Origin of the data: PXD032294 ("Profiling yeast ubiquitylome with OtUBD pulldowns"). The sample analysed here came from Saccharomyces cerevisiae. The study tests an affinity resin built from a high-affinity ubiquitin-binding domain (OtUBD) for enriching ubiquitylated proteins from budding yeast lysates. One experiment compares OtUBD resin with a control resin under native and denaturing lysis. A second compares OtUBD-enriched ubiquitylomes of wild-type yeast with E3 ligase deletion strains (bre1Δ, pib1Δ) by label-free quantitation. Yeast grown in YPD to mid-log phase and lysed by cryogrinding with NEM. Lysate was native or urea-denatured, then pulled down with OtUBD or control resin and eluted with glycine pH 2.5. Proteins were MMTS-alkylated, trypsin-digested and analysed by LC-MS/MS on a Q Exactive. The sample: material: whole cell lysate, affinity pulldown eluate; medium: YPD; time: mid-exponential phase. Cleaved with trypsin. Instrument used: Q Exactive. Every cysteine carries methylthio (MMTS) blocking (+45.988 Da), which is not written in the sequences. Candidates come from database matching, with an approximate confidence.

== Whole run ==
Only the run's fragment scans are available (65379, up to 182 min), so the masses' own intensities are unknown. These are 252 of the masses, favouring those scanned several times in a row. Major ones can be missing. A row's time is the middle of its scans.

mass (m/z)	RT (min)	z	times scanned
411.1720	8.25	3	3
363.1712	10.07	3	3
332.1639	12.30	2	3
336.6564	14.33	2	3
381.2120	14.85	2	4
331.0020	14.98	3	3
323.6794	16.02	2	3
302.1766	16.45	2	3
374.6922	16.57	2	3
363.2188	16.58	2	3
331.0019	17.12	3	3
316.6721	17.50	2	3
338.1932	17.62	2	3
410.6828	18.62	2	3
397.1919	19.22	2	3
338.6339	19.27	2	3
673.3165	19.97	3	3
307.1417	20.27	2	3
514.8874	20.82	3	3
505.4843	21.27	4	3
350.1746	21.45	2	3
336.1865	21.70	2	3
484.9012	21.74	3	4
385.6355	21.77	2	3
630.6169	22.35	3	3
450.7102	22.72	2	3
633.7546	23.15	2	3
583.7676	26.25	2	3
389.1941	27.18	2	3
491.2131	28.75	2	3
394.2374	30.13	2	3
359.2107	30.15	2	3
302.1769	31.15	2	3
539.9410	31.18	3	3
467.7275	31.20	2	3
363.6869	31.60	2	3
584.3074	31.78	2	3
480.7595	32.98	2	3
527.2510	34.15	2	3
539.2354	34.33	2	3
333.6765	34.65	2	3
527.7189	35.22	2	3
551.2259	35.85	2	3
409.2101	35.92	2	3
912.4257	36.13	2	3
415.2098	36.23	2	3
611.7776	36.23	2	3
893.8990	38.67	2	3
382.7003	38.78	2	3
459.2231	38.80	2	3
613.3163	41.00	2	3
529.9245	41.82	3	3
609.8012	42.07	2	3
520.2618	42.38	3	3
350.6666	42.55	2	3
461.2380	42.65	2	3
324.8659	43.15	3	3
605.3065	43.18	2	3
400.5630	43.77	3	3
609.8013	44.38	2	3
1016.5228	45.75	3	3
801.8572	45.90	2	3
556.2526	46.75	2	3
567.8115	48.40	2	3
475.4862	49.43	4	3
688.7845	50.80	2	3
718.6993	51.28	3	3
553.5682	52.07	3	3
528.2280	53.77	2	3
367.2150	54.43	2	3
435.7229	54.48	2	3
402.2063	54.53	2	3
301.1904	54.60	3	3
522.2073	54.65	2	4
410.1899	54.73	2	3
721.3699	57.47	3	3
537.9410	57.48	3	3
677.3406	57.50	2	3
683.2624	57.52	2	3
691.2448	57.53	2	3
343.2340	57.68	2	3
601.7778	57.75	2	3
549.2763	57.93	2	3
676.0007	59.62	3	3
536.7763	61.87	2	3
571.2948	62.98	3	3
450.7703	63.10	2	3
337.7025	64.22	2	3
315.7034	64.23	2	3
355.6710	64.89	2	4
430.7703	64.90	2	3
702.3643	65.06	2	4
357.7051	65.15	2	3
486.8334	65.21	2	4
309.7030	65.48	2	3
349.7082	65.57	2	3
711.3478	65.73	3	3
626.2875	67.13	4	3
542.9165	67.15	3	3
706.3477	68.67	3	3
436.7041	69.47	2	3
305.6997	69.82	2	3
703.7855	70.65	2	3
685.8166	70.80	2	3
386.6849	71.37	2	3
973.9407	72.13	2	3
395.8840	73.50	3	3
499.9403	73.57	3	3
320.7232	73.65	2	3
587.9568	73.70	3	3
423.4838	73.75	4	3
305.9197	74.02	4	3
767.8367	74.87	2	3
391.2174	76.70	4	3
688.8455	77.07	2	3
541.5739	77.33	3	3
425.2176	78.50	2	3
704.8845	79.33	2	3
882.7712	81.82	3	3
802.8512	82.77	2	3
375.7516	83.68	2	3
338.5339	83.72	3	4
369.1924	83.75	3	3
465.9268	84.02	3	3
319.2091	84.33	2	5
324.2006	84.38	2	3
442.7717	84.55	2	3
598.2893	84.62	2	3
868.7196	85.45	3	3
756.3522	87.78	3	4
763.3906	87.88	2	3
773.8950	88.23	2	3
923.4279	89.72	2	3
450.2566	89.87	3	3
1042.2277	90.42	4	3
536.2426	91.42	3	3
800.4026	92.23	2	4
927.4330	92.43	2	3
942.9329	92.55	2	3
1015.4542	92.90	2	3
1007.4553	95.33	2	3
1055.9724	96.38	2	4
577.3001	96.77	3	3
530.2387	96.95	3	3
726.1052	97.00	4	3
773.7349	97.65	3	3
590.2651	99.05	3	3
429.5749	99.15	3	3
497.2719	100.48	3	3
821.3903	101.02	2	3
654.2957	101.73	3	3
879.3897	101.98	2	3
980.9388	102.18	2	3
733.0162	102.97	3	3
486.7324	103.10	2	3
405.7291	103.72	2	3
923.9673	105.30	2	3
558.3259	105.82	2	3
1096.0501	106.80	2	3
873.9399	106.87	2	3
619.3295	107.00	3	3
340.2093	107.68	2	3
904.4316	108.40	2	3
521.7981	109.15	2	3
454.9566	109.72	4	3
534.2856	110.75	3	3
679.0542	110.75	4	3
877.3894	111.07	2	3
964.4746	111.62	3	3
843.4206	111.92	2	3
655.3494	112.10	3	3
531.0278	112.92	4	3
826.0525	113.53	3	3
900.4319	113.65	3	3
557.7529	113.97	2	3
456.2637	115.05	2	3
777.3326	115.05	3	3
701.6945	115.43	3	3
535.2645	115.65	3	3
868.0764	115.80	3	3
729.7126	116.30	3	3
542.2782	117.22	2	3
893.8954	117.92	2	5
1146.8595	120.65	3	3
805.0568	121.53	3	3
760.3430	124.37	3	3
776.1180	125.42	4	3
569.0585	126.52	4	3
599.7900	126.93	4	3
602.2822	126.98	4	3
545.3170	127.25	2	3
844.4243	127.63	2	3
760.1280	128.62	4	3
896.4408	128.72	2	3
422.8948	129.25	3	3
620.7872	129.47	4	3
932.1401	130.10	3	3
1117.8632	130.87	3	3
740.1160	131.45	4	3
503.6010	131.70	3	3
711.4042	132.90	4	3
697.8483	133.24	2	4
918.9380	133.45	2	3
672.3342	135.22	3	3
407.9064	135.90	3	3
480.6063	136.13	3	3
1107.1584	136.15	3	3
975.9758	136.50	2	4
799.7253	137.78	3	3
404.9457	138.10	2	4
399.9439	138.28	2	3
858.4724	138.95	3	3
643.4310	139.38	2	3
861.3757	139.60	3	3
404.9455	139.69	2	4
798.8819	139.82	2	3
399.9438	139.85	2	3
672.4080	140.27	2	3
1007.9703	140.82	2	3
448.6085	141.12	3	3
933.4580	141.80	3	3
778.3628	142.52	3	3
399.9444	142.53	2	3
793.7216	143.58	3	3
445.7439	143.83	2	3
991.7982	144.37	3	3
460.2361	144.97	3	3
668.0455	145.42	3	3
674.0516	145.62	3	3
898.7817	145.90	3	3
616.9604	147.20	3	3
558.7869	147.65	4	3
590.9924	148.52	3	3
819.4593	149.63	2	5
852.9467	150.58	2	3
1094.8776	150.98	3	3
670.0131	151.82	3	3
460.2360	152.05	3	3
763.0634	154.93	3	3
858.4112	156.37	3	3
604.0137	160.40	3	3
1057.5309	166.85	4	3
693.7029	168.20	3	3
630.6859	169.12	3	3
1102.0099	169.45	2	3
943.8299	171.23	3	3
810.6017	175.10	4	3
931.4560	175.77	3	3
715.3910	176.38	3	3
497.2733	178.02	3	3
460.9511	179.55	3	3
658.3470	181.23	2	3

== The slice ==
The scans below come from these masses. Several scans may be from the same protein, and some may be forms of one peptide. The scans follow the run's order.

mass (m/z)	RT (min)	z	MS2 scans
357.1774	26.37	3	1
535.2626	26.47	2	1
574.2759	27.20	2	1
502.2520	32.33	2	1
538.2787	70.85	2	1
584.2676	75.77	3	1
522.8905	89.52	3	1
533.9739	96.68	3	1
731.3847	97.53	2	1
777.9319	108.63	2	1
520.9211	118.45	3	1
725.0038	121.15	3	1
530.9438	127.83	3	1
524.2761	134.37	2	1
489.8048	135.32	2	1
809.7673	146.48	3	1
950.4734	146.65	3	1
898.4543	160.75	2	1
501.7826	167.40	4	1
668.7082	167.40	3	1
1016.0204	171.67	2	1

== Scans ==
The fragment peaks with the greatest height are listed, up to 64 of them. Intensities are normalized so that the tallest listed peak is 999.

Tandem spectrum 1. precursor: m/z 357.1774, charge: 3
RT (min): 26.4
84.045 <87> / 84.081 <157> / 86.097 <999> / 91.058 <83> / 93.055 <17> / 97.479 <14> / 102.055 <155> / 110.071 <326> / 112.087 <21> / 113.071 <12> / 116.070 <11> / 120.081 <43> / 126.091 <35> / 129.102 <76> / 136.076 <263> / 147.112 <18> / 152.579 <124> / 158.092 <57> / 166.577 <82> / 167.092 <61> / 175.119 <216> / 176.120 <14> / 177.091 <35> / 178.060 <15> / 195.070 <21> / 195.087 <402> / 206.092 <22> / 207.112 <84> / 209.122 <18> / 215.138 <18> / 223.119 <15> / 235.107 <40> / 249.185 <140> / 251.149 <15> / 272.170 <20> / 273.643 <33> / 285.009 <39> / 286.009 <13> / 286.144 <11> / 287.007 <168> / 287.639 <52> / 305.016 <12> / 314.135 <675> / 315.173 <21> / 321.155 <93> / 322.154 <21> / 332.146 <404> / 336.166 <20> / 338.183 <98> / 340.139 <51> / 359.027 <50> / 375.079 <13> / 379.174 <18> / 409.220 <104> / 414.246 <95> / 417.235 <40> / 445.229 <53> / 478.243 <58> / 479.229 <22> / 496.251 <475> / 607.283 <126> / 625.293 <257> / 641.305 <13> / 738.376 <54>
Putative peptide: HGHIESAYR [very strong]
Source protein: Chitin synthase regulator SKT5 (SKT5, P34226)
Peaks accounted for:
86.097 → imm. L/I
314.135 → b3-18
496.251 → y4
332.146 → b3
195.087 → b2
110.071 → imm. H
136.076 → imm. Y
625.293 → y5
175.119 → y1
102.055 → imm. E
607.283 → y5-18
409.220 → y3
338.183 → y2
321.155 → y2-17
84.045 → imm. E-18
207.112 → internal-AY-28
166.577 → b3(2+)
167.092 → a2
478.243 → y4-18
158.092 → y1-17
738.376 → y6
445.229 → b4
287.639 → b5(2+)
235.107 → internal-AY
417.235 → a4
479.229 → y4-17
322.154 → b6-18(2+)
112.087 → imm. R-17
223.119 → b4(2+)
251.149 → internal-HI
176.120 → y1+i

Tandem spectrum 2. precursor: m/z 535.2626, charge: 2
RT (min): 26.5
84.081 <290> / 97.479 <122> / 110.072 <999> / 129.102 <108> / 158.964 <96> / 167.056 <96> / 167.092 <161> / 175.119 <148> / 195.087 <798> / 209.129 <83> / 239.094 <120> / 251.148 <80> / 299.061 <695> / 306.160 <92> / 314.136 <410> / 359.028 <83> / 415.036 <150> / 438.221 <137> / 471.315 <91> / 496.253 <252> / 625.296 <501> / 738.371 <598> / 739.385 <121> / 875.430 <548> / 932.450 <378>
The same neutral mass as scan 1, in a different charge state and at about the same time. The peaks in common include scan 1's b2, y1, y4, y5 and y6.
Putative peptide: HGHIESAYR [very strong]
Source protein: Chitin synthase regulator SKT5 (SKT5, P34226)
Peaks accounted for:
110.072 → imm. H
195.087 → b2
738.371 → y6
875.430 → y7
625.296 → y5
314.136 → b3-18
932.450 → y8
496.253 → y4
167.092 → a2
175.119 → y1
438.221 → y7(2+)
251.148 → internal-HI

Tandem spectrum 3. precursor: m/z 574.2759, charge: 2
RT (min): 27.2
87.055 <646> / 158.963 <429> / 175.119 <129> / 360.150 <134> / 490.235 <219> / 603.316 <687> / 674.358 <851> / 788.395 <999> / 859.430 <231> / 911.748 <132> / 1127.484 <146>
Putative peptide: SSNANALNNSR [very strong]
Source protein: Cell division cycle protein CDT1 (TAH11, P47112)
Peaks accounted for:
788.395 → y7
674.358 → y6
603.316 → y5
87.055 → imm. N
859.430 → y8
490.235 → y4
360.150 → b4
175.119 → y1

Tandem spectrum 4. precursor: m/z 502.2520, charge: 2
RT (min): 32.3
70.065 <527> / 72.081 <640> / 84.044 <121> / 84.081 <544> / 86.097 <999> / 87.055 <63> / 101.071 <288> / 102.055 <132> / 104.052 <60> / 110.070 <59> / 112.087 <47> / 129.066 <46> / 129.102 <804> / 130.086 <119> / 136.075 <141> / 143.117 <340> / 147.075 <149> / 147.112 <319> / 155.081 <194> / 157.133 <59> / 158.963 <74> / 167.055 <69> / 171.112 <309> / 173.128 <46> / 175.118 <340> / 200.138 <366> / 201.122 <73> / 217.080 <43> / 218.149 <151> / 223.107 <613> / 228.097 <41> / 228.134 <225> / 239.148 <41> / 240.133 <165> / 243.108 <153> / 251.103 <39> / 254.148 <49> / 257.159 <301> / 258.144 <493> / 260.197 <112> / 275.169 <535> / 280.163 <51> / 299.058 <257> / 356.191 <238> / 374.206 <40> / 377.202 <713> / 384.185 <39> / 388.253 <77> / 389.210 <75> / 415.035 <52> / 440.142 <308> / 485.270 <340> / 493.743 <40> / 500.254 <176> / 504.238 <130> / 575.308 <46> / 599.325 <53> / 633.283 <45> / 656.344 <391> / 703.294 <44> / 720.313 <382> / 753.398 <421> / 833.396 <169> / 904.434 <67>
Putative peptide: SYPGVSHTR [very strong]
Source protein: Flavin carrier protein 1 (FLC1, Q08967)
Peaks accounted for:
377.202 → y7(2+)
72.081 → imm. V
223.107 → a2
70.065 → imm. P
753.398 → y7
656.344 → y6
175.118 → y1
500.254 → y4
136.075 → imm. Y
504.238 → b5
110.070 → imm. H
599.325 → y5
254.148 → internal-PGV
112.087 → imm. R-17
251.103 → b2

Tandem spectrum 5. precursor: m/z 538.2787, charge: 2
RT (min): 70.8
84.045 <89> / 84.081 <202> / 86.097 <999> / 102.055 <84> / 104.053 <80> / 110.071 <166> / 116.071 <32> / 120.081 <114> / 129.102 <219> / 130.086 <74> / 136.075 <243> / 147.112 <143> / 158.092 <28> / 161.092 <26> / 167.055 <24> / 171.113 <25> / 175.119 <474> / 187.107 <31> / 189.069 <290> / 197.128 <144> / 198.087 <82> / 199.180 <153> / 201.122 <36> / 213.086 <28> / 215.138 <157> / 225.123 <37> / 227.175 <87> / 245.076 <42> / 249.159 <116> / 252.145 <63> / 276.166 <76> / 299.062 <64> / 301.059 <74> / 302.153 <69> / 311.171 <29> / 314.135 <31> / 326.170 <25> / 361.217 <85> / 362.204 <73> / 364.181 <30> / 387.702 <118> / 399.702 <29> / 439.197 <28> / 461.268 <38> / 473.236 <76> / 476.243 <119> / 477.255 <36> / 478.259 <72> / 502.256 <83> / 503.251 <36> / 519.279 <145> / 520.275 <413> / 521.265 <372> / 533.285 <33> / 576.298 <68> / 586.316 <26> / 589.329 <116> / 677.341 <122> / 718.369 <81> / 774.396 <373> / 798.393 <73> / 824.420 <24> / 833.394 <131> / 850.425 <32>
Putative peptide: MGLPTDVNTK [very strong]
Source protein: Chitin synthase regulator SKT5 (SKT5, P34226)
Peaks accounted for:
86.097 → imm. L/I
774.396 → y7
189.069 → b2
129.102 → y1-18
84.081 → imm. K-17
147.112 → y1
677.341 → y6
387.702 → y7(2+)
104.053 → imm. M
130.086 → y1-17
362.204 → y3
302.153 → b3
576.298 → y5
461.268 → y4
314.135 → internal-PTD

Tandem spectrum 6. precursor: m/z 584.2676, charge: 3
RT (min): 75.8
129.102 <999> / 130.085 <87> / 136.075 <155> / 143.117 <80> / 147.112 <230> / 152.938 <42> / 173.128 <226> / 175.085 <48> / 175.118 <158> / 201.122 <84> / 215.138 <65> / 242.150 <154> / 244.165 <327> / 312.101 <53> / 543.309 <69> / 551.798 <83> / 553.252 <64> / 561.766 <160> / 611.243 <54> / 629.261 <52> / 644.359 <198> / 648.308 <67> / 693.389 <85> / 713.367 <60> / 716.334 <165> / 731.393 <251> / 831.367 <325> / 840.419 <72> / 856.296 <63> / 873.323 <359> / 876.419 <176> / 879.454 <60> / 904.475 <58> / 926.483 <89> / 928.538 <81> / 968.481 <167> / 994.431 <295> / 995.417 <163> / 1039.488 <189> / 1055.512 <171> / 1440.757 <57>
Putative peptide: ENRDNEDFSTADLPK [very strong]
Source protein: Chitin synthase regulator SKT5 (SKT5, P34226)
Peaks accounted for:
129.102 → y1-18
873.323 → b7
244.165 → y2
731.393 → y7
147.112 → y1
644.359 → y6
561.766 → y10(2+)
130.085 → y1-17
543.309 → y5
553.252 → y10-17(2+)
856.296 → b7-17
629.261 → b5

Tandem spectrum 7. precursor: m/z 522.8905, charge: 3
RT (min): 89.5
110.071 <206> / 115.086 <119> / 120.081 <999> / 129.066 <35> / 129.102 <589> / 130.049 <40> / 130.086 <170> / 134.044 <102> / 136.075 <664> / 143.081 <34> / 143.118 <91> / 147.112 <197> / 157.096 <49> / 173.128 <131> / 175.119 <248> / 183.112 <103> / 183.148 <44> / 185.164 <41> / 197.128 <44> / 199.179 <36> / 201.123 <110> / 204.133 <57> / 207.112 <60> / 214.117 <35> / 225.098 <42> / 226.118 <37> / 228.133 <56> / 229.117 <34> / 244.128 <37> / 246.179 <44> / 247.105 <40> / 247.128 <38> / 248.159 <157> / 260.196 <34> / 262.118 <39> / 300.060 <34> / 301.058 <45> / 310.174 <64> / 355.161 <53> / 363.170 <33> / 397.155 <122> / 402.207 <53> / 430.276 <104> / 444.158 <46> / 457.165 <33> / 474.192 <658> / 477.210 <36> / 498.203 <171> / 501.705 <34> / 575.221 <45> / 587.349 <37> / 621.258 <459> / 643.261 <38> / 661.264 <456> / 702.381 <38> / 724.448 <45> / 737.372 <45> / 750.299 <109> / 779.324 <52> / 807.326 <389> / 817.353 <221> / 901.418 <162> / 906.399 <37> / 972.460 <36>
Putative peptide: RSDDFEGVYTCTK [very strong]
Source protein: 5'-AMP-activated protein kinase subunit gamma (SNF4, P12904)
Peaks accounted for:
120.081 → imm. F
136.075 → imm. Y
474.192 → b4
129.102 → y1-18
621.258 → b5
661.264 → y5
807.326 → b7
817.353 → y7
147.112 → y1
498.203 → y4
130.086 → y1-17
248.159 → y2
397.155 → y3
750.299 → b6
779.324 → a7
157.096 → internal-GV
643.261 → y5-18
906.399 → b8
457.165 → b4-17

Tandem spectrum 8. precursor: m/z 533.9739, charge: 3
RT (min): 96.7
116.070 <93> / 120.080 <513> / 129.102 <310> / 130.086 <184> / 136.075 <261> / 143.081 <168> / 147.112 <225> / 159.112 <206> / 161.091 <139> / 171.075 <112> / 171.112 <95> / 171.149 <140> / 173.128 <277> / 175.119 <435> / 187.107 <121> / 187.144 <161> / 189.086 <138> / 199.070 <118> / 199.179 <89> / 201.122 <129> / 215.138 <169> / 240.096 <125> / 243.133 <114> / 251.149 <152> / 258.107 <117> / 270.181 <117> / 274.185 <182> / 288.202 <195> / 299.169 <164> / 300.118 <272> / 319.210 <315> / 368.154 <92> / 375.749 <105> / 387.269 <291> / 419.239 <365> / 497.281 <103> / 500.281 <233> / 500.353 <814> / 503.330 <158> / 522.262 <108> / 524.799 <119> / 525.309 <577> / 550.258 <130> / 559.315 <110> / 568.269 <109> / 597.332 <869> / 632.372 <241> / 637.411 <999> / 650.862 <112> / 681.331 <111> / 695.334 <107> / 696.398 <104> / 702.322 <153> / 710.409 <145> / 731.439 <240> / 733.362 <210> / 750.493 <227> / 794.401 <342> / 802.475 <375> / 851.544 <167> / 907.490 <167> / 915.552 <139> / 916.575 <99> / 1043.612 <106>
Putative peptide: VSIEQQLAVESIRK [strong]
Source protein: 5'-AMP-activated protein kinase subunit gamma (SNF4, P12904)
Peaks accounted for:
802.475 → y7
129.102 → y1-18
632.372 → y5
731.439 → y6
147.112 → y1
159.112 → a2
130.086 → y1-17
503.330 → y4
915.552 → y8
187.107 → b2
650.862 → y11(2+)
1043.612 → y9

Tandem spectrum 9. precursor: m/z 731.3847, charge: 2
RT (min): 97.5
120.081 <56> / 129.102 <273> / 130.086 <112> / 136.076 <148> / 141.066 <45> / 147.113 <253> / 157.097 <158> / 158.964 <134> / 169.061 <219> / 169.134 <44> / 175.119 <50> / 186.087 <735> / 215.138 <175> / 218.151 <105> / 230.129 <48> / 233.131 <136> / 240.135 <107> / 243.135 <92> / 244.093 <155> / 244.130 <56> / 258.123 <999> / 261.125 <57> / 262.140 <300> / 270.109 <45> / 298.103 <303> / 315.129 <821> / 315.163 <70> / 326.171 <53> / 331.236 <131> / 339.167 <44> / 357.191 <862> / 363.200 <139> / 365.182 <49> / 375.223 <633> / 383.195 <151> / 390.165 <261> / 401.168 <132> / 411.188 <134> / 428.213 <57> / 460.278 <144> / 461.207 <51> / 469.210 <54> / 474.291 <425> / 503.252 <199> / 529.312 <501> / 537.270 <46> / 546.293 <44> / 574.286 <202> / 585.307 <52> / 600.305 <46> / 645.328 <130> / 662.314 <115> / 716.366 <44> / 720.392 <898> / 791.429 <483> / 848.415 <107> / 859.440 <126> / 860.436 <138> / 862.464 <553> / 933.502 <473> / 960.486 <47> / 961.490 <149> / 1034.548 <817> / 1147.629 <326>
Putative peptide: ANELTAAAPYELAK [very strong]
Source protein: Chitin synthase regulator SKT5 (SKT5, P34226)
Peaks accounted for:
720.392 → y6
315.129 → b3
1034.548 → y10
186.087 → b2
862.464 → y8
791.429 → y7
933.502 → y9
1147.629 → y11
298.103 → b3-17
129.102 → y1-18
390.165 → internal-PYE
147.113 → y1
169.061 → b2-17
574.286 → internal-PYELA
503.252 → internal-PYEL
215.138 → internal-LT
244.093 → internal-NE
136.076 → imm. Y
460.278 → y4
411.188 → b4-17
331.236 → y3
130.086 → y1-17
240.135 → internal-AAP
218.151 → y2
243.135 → internal-EL
428.213 → b4
261.125 → internal-PY
244.130 → internal-TAA
600.305 → b6

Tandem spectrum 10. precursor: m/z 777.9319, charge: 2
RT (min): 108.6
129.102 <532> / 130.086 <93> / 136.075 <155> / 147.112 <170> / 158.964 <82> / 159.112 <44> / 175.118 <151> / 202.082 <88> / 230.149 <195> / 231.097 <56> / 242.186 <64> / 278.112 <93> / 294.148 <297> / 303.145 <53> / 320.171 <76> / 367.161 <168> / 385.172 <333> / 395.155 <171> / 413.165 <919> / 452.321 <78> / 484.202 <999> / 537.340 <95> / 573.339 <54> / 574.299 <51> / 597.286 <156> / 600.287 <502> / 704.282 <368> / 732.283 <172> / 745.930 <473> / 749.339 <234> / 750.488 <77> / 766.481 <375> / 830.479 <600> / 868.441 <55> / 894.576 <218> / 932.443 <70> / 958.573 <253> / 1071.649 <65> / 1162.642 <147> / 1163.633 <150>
Putative peptide: (pyro)-QDSVAIKPIINVM(ox)K [very strong]
Source protein: ATP-dependent RNA helicase ROK1 (ROK1, P45818)
Peaks accounted for:
484.202 → b5
413.165 → b4
830.479 → y7
129.102 → y1-18
745.930 → prec-64(2+)
766.481 → y7-64
385.172 → a4
294.148 → y2
958.573 → y8
894.576 → y8-64
230.149 → y2-64
395.155 → b4-18
147.112 → y1
597.286 → b6
1162.642 → b11
537.340 → internal-PIINV
130.086 → y1-17
452.321 → internal-IKPI
1071.649 → y9
242.186 → internal-IK

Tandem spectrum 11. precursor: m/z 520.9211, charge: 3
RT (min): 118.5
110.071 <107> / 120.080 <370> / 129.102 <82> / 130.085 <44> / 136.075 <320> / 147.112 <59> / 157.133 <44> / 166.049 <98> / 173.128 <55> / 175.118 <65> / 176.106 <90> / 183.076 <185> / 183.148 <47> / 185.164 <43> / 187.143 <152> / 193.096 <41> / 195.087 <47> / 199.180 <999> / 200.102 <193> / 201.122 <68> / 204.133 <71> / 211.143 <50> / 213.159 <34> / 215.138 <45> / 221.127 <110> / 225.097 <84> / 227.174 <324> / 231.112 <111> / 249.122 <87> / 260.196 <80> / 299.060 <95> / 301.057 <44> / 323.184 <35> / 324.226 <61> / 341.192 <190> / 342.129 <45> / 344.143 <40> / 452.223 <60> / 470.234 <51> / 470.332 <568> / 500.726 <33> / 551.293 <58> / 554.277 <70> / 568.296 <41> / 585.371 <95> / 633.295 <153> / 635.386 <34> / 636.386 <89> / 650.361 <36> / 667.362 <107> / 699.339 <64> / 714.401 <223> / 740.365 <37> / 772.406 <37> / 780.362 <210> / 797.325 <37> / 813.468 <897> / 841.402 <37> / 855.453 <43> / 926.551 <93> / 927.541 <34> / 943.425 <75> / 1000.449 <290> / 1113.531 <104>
Putative peptide: AQFTLGYFYEHGK [very strong]
Source protein: Chitin synthase regulator SKT5 (SKT5, P34226)
Peaks accounted for:
120.080 → imm. F
136.075 → imm. Y
1000.449 → y8
780.362 → y6
200.102 → b2
341.192 → y3
183.076 → b2-17
633.295 → y5
110.071 → imm. H
1113.531 → y9
129.102 → y1-18
943.425 → y7
204.133 → y2
452.223 → y4-18
147.112 → y1
470.234 → y4
130.085 → y1-17
323.184 → y3-18
500.726 → y8(2+)

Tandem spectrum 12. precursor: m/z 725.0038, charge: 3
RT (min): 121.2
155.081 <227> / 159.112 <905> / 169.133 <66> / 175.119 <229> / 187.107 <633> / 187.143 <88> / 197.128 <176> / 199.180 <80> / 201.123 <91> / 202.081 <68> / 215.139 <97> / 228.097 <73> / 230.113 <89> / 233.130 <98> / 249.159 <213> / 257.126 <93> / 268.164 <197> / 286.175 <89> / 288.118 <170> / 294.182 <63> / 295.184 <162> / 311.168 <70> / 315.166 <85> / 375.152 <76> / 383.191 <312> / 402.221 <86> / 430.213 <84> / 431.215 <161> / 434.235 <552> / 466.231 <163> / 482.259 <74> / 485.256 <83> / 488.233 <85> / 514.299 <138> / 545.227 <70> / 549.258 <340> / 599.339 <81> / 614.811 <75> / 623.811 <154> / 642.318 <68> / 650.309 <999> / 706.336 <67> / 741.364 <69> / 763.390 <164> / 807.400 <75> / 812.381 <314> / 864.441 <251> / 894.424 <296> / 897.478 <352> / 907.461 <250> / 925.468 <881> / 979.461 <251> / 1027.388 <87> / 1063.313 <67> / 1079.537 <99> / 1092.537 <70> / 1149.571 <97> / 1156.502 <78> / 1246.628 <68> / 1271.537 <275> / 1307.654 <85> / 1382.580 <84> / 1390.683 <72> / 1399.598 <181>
Putative peptide: SVVSSAELQDCISTSHYATK at M+1 [strong]
Source protein: Cell division cycle protein CDT1 (TAH11, P47112)
Peaks accounted for:
159.112 → a2
187.107 → b2
894.424 → y8
1271.537 → y11
268.164 → b3-18
1399.598 → y12
288.118 → internal-SAE
286.175 → b3
1382.580 → y12-17
1156.502 → y10
375.152 → internal-SSAE
807.400 → y7
482.259 → y4
642.318 → b7-18

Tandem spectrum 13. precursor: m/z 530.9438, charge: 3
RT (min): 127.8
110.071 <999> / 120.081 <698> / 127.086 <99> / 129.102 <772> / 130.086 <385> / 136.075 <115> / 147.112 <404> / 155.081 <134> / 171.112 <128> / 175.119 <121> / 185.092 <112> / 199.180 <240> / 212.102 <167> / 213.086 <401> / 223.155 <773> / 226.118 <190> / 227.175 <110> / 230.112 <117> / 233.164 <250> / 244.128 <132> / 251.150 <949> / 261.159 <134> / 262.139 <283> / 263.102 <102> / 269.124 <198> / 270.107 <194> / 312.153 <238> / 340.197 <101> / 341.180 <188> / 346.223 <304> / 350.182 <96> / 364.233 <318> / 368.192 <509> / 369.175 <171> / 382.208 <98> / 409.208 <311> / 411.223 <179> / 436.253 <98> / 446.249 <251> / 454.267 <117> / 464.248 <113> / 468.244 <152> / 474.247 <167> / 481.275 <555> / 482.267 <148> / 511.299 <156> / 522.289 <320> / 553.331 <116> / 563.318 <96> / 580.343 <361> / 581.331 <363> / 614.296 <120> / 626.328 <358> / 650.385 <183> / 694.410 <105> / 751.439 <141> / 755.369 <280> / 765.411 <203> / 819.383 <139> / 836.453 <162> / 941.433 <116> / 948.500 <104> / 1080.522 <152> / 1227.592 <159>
Putative peptide: HLIFDEADKLFDK [very strong]
Source protein: ATP-dependent RNA helicase ROK1 (ROK1, P45818)
Peaks accounted for:
110.071 → imm. H
251.150 → b2
223.155 → a2
129.102 → y1-18
120.081 → imm. F
147.112 → y1
130.086 → y1-17
626.328 → b5
522.289 → y4
364.233 → b3
409.208 → y3
346.223 → b3-18
262.139 → y2
755.369 → b6
233.164 → internal-IF-28
199.180 → internal-LI-28
765.411 → y6
650.385 → y5
474.247 → y8-18(2+)
836.453 → y7
1227.592 → y10
511.299 → b4
1080.522 → y9
261.159 → internal-IF
244.128 → y2-18
614.296 → y10(2+)
941.433 → b8
227.175 → internal-LI
263.102 → internal-FD

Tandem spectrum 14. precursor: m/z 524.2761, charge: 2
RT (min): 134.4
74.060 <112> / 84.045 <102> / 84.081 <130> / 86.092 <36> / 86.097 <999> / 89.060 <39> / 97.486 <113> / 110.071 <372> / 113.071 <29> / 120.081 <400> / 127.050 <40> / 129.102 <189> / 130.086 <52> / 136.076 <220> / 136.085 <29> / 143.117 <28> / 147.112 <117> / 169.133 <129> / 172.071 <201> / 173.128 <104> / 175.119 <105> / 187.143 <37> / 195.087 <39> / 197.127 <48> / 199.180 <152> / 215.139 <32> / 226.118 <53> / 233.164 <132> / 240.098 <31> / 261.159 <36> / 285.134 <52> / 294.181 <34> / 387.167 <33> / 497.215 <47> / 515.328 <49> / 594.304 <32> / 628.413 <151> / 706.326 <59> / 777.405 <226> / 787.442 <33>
Putative peptide: GNVCLNILR [very strong]
Source protein: NEDD8-conjugating enzyme UBC12 (UBC12, P52491)
Peaks accounted for:
86.097 → imm. L/I
777.405 → y6
172.071 → b2
628.413 → y5
175.119 → y1
515.328 → y4

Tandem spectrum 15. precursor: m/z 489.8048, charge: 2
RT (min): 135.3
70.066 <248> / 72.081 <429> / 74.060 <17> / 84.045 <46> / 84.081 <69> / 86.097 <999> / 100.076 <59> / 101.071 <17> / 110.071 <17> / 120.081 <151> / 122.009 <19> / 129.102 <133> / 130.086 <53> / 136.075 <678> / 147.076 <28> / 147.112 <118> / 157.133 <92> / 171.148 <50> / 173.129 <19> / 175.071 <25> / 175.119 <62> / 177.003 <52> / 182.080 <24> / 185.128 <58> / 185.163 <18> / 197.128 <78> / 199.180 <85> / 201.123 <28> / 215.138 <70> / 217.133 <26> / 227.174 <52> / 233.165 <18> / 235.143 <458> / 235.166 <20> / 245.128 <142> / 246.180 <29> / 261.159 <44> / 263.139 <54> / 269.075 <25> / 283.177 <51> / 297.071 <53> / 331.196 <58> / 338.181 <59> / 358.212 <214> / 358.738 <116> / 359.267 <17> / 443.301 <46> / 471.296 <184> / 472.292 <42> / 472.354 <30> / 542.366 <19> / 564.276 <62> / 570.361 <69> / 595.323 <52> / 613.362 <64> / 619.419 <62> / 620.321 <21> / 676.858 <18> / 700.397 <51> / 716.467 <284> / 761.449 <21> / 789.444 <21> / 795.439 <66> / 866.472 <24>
Putative peptide: VYPFLLVK [very strong]
Source protein: TATA-binding protein-associated factor MOT1 (MOT1, P32333)
Peaks accounted for:
86.097 → imm. L/I
136.075 → imm. Y
235.143 → a2
72.081 → imm. V
716.467 → y6
70.066 → imm. P
358.212 → internal-PFL
471.296 → internal-PFLL
120.081 → imm. F
245.128 → b2-18
129.102 → y1-18
147.112 → y1
358.738 → y6(2+)
199.180 → internal-LL-28
84.081 → imm. K-17
570.361 → internal-PFLLV
619.419 → y5
263.139 → b2
130.086 → y1-17
227.174 → internal-LL
261.159 → internal-FL
472.354 → y4
246.180 → y2
233.165 → internal-FL-28
359.267 → y3

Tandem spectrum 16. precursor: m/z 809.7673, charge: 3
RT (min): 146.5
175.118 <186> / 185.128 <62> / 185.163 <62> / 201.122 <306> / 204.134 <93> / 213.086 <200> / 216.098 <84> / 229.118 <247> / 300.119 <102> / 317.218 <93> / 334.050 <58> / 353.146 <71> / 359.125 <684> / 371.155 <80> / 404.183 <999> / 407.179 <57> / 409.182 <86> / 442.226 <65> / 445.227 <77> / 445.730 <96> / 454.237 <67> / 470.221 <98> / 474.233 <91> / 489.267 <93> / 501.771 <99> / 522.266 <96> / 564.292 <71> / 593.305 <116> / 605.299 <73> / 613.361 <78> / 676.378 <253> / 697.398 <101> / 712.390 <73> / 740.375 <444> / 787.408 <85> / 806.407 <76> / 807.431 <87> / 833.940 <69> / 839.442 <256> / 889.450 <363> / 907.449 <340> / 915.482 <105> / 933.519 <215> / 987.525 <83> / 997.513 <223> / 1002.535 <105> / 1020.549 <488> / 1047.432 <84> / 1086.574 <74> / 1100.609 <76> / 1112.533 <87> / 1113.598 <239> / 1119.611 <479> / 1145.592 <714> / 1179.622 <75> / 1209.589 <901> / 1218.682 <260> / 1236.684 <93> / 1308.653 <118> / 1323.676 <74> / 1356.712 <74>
Putative peptide: LAQHNIETLVVPDSAVFALM(ox)SR [strong]
Source protein: Translation initiation factor eIF2B subunit beta (GCD7, P32502)
Peaks accounted for:
1209.589 → y11
1145.592 → y11-64
1020.549 → b9
1119.611 → b10
740.375 → y6
889.450 → b8-18
907.449 → b8
1218.682 → b11
839.442 → y7
676.378 → y6-64
997.513 → y9
213.086 → internal-PD
175.118 → y1
1308.653 → y12
593.305 → y5
1002.535 → b9-18
300.119 → internal-PDS
501.771 → b9-18(2+)
470.221 → internal-PDSAV
522.266 → y4
1112.533 → y10
409.182 → y3
371.155 → internal-PDSA
445.227 → b8-18(2+)
806.407 → b7
605.299 → y11(2+)
564.292 → b5
454.237 → b8(2+)
185.128 → b2

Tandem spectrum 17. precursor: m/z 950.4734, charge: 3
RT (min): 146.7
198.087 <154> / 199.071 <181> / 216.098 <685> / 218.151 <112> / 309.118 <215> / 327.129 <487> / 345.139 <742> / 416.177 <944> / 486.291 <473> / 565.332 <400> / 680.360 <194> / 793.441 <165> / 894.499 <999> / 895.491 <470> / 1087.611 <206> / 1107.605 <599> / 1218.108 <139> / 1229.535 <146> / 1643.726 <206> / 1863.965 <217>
Putative peptide: (ac)-SSQAFTSVHPNAATSDVNVTIDTFVAK [strong]
Source protein: Translation initiation factor eIF2B subunit beta (GCD7, P32502)
Peaks accounted for:
894.499 → y8
416.177 → b4
345.139 → b3
216.098 → internal-SQ
1107.605 → y10
327.129 → b3-18
565.332 → y5
1643.726 → b16
680.360 → y6
199.071 → b2-18
793.441 → y7
198.087 → internal-SQ-18
218.151 → y2

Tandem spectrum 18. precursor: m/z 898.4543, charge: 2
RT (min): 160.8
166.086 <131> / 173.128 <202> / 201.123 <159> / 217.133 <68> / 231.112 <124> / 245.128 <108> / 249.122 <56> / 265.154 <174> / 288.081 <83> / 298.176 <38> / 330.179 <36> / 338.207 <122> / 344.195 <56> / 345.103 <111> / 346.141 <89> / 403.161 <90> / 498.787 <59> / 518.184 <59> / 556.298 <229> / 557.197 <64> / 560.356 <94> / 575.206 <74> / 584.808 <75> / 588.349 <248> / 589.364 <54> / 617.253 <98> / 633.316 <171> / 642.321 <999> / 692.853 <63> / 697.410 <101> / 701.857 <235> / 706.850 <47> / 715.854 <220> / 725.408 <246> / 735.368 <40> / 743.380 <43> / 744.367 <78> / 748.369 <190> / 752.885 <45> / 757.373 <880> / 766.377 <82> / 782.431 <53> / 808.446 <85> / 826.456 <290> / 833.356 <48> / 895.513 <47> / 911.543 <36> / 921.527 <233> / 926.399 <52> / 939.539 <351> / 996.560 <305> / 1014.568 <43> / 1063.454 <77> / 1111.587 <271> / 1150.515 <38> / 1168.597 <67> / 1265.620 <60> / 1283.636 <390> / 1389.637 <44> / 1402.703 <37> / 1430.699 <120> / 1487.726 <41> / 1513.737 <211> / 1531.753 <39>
Putative peptide: unassigned

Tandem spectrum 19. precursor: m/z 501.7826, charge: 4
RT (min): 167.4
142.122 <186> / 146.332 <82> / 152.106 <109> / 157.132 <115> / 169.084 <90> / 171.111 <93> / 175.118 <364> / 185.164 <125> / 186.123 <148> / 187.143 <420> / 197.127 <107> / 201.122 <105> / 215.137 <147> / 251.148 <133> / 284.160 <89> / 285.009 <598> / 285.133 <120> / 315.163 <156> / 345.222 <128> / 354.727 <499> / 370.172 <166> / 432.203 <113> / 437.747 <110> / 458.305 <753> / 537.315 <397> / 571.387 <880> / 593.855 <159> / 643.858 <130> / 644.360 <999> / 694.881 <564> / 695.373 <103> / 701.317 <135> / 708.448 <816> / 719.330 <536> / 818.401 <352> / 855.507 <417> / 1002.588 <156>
Putative peptide: GKEFEGAVIAFFHLLAVR [very strong]
Source protein: Protein transport protein SEC61 (SEC61, P32915)
Peaks accounted for:
571.387 → y5
708.448 → y6
458.305 → y4
719.330 → b7
354.727 → y6(2+)
855.507 → y7
537.315 → y9(2+)
175.118 → y1
818.401 → b8
593.855 → y10(2+)
315.163 → b3
1002.588 → y8
186.123 → b2
701.317 → b7-18
251.148 → internal-HL
345.222 → y3
285.133 → internal-FH
432.203 → internal-FFH
171.111 → internal-AV

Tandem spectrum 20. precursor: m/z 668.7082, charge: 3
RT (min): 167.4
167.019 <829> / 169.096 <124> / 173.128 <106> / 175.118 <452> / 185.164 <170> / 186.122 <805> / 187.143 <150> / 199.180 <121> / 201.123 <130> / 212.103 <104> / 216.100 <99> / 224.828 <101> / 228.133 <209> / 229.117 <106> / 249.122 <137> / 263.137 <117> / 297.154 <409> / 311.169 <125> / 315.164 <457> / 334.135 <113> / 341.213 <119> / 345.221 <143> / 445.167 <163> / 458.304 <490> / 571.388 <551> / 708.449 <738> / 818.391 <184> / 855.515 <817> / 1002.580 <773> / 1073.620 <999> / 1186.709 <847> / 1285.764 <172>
Same neutral mass as scan 19, in a different charge state and at about the same time. Recurring here: scan 19's b8, y1, y3, y4, y5, y6, y7 and y8.
Putative peptide: GKEFEGAVIAFFHLLAVR [very strong]
Source protein: Protein transport protein SEC61 (SEC61, P32915)
Peaks accounted for:
1073.620 → y9
1186.709 → y10
855.515 → y7
186.122 → b2
1002.580 → y8
708.449 → y6
571.388 → y5
458.304 → y4
315.164 → b3
175.118 → y1
297.154 → b3-18
228.133 → internal-GAV
818.391 → b8
1285.764 → y11
345.221 → y3
169.096 → b2-17
341.213 → internal-GAVI
334.135 → internal-FEG

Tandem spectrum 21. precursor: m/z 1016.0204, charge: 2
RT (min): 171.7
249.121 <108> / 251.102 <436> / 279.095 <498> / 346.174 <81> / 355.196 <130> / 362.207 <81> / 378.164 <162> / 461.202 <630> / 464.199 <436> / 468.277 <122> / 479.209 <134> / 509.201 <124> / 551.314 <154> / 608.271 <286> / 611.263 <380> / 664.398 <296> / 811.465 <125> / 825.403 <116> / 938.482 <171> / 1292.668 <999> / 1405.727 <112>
Putative peptide: DYVTFLPTGVLTIFPCAK [strong]
Source protein: Cell division cycle protein CDT1 (TAH11, P47112)
Peaks accounted for:
1292.668 → y12
461.202 → b4-18
279.095 → b2
251.102 → a2
464.199 → y4
611.263 → y5
608.271 → b5-18
938.482 → y8
378.164 → b3
479.209 → b4
355.196 → internal-PTGV
468.277 → internal-PTGVL
825.403 → y7
1405.727 → y13
249.121 → internal-TF
362.207 → internal-TFL

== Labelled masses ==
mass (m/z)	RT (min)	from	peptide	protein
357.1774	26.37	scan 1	HGHIESAYR	SKT5
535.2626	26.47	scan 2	HGHIESAYR	SKT5
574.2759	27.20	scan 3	SSNANALNNSR	TAH11
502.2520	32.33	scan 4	SYPGVSHTR	FLC1
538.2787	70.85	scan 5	MGLPTDVNTK	SKT5
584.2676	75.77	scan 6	ENRDNEDFSTADLPK	SKT5
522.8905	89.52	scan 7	RSDDFEGVYTCTK	SNF4
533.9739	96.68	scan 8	VSIEQQLAVESIRK	SNF4
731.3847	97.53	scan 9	ANELTAAAPYELAK	SKT5
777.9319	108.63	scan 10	(pyro)-QDSVAIKPIINVM(ox)K	ROK1
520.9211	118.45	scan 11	AQFTLGYFYEHGK	SKT5
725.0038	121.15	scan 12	SVVSSAELQDCISTSHYATK at M+1	TAH11
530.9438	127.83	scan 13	HLIFDEADKLFDK	ROK1
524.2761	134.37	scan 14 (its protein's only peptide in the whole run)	GNVCLNILR	UBC12 (rests on one peptide)
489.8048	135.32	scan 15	VYPFLLVK	MOT1
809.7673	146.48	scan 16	LAQHNIETLVVPDSAVFALM(ox)SR	GCD7
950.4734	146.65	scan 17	(ac)-SSQAFTSVHPNAATSDVNVTIDTFVAK	GCD7
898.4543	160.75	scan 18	not assigned	-
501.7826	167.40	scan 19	GKEFEGAVIAFFHLLAVR	SEC61
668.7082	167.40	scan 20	GKEFEGAVIAFFHLLAVR	SEC61
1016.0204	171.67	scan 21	DYVTFLPTGVLTIFPCAK	TAH11

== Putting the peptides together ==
- Scans 1, 2, 5, 6, 9 and 11: 5 peptides of Chitin synthase regulator SKT5 (SKT5, P34226). These scans cover residues 48-62, 304-312, 358-367, 381-394 and 501-513 of its 696 residues.
- Scans 3, 12 and 21: 3 peptides of Cell division cycle protein CDT1 (TAH11, P47112). These scans cover residues 132-151, 186-203 and 451-461 of its 604 residues.
- Scans 7 and 8: 2 peptides of 5'-AMP-activated protein kinase subunit gamma (SNF4, P12904). These scans cover residues 11-24 and 264-276 of its 322 residues.
- Scans 10 and 13: 2 peptides of ATP-dependent RNA helicase ROK1 (ROK1, P45818). These scans cover residues 276-288 and 479-492 of its 564 residues.
- Scans 16 and 17: 2 peptides of Translation initiation factor eIF2B subunit beta (GCD7, P32502). These scans cover residues 2-28 and 233-254 of its 381 residues.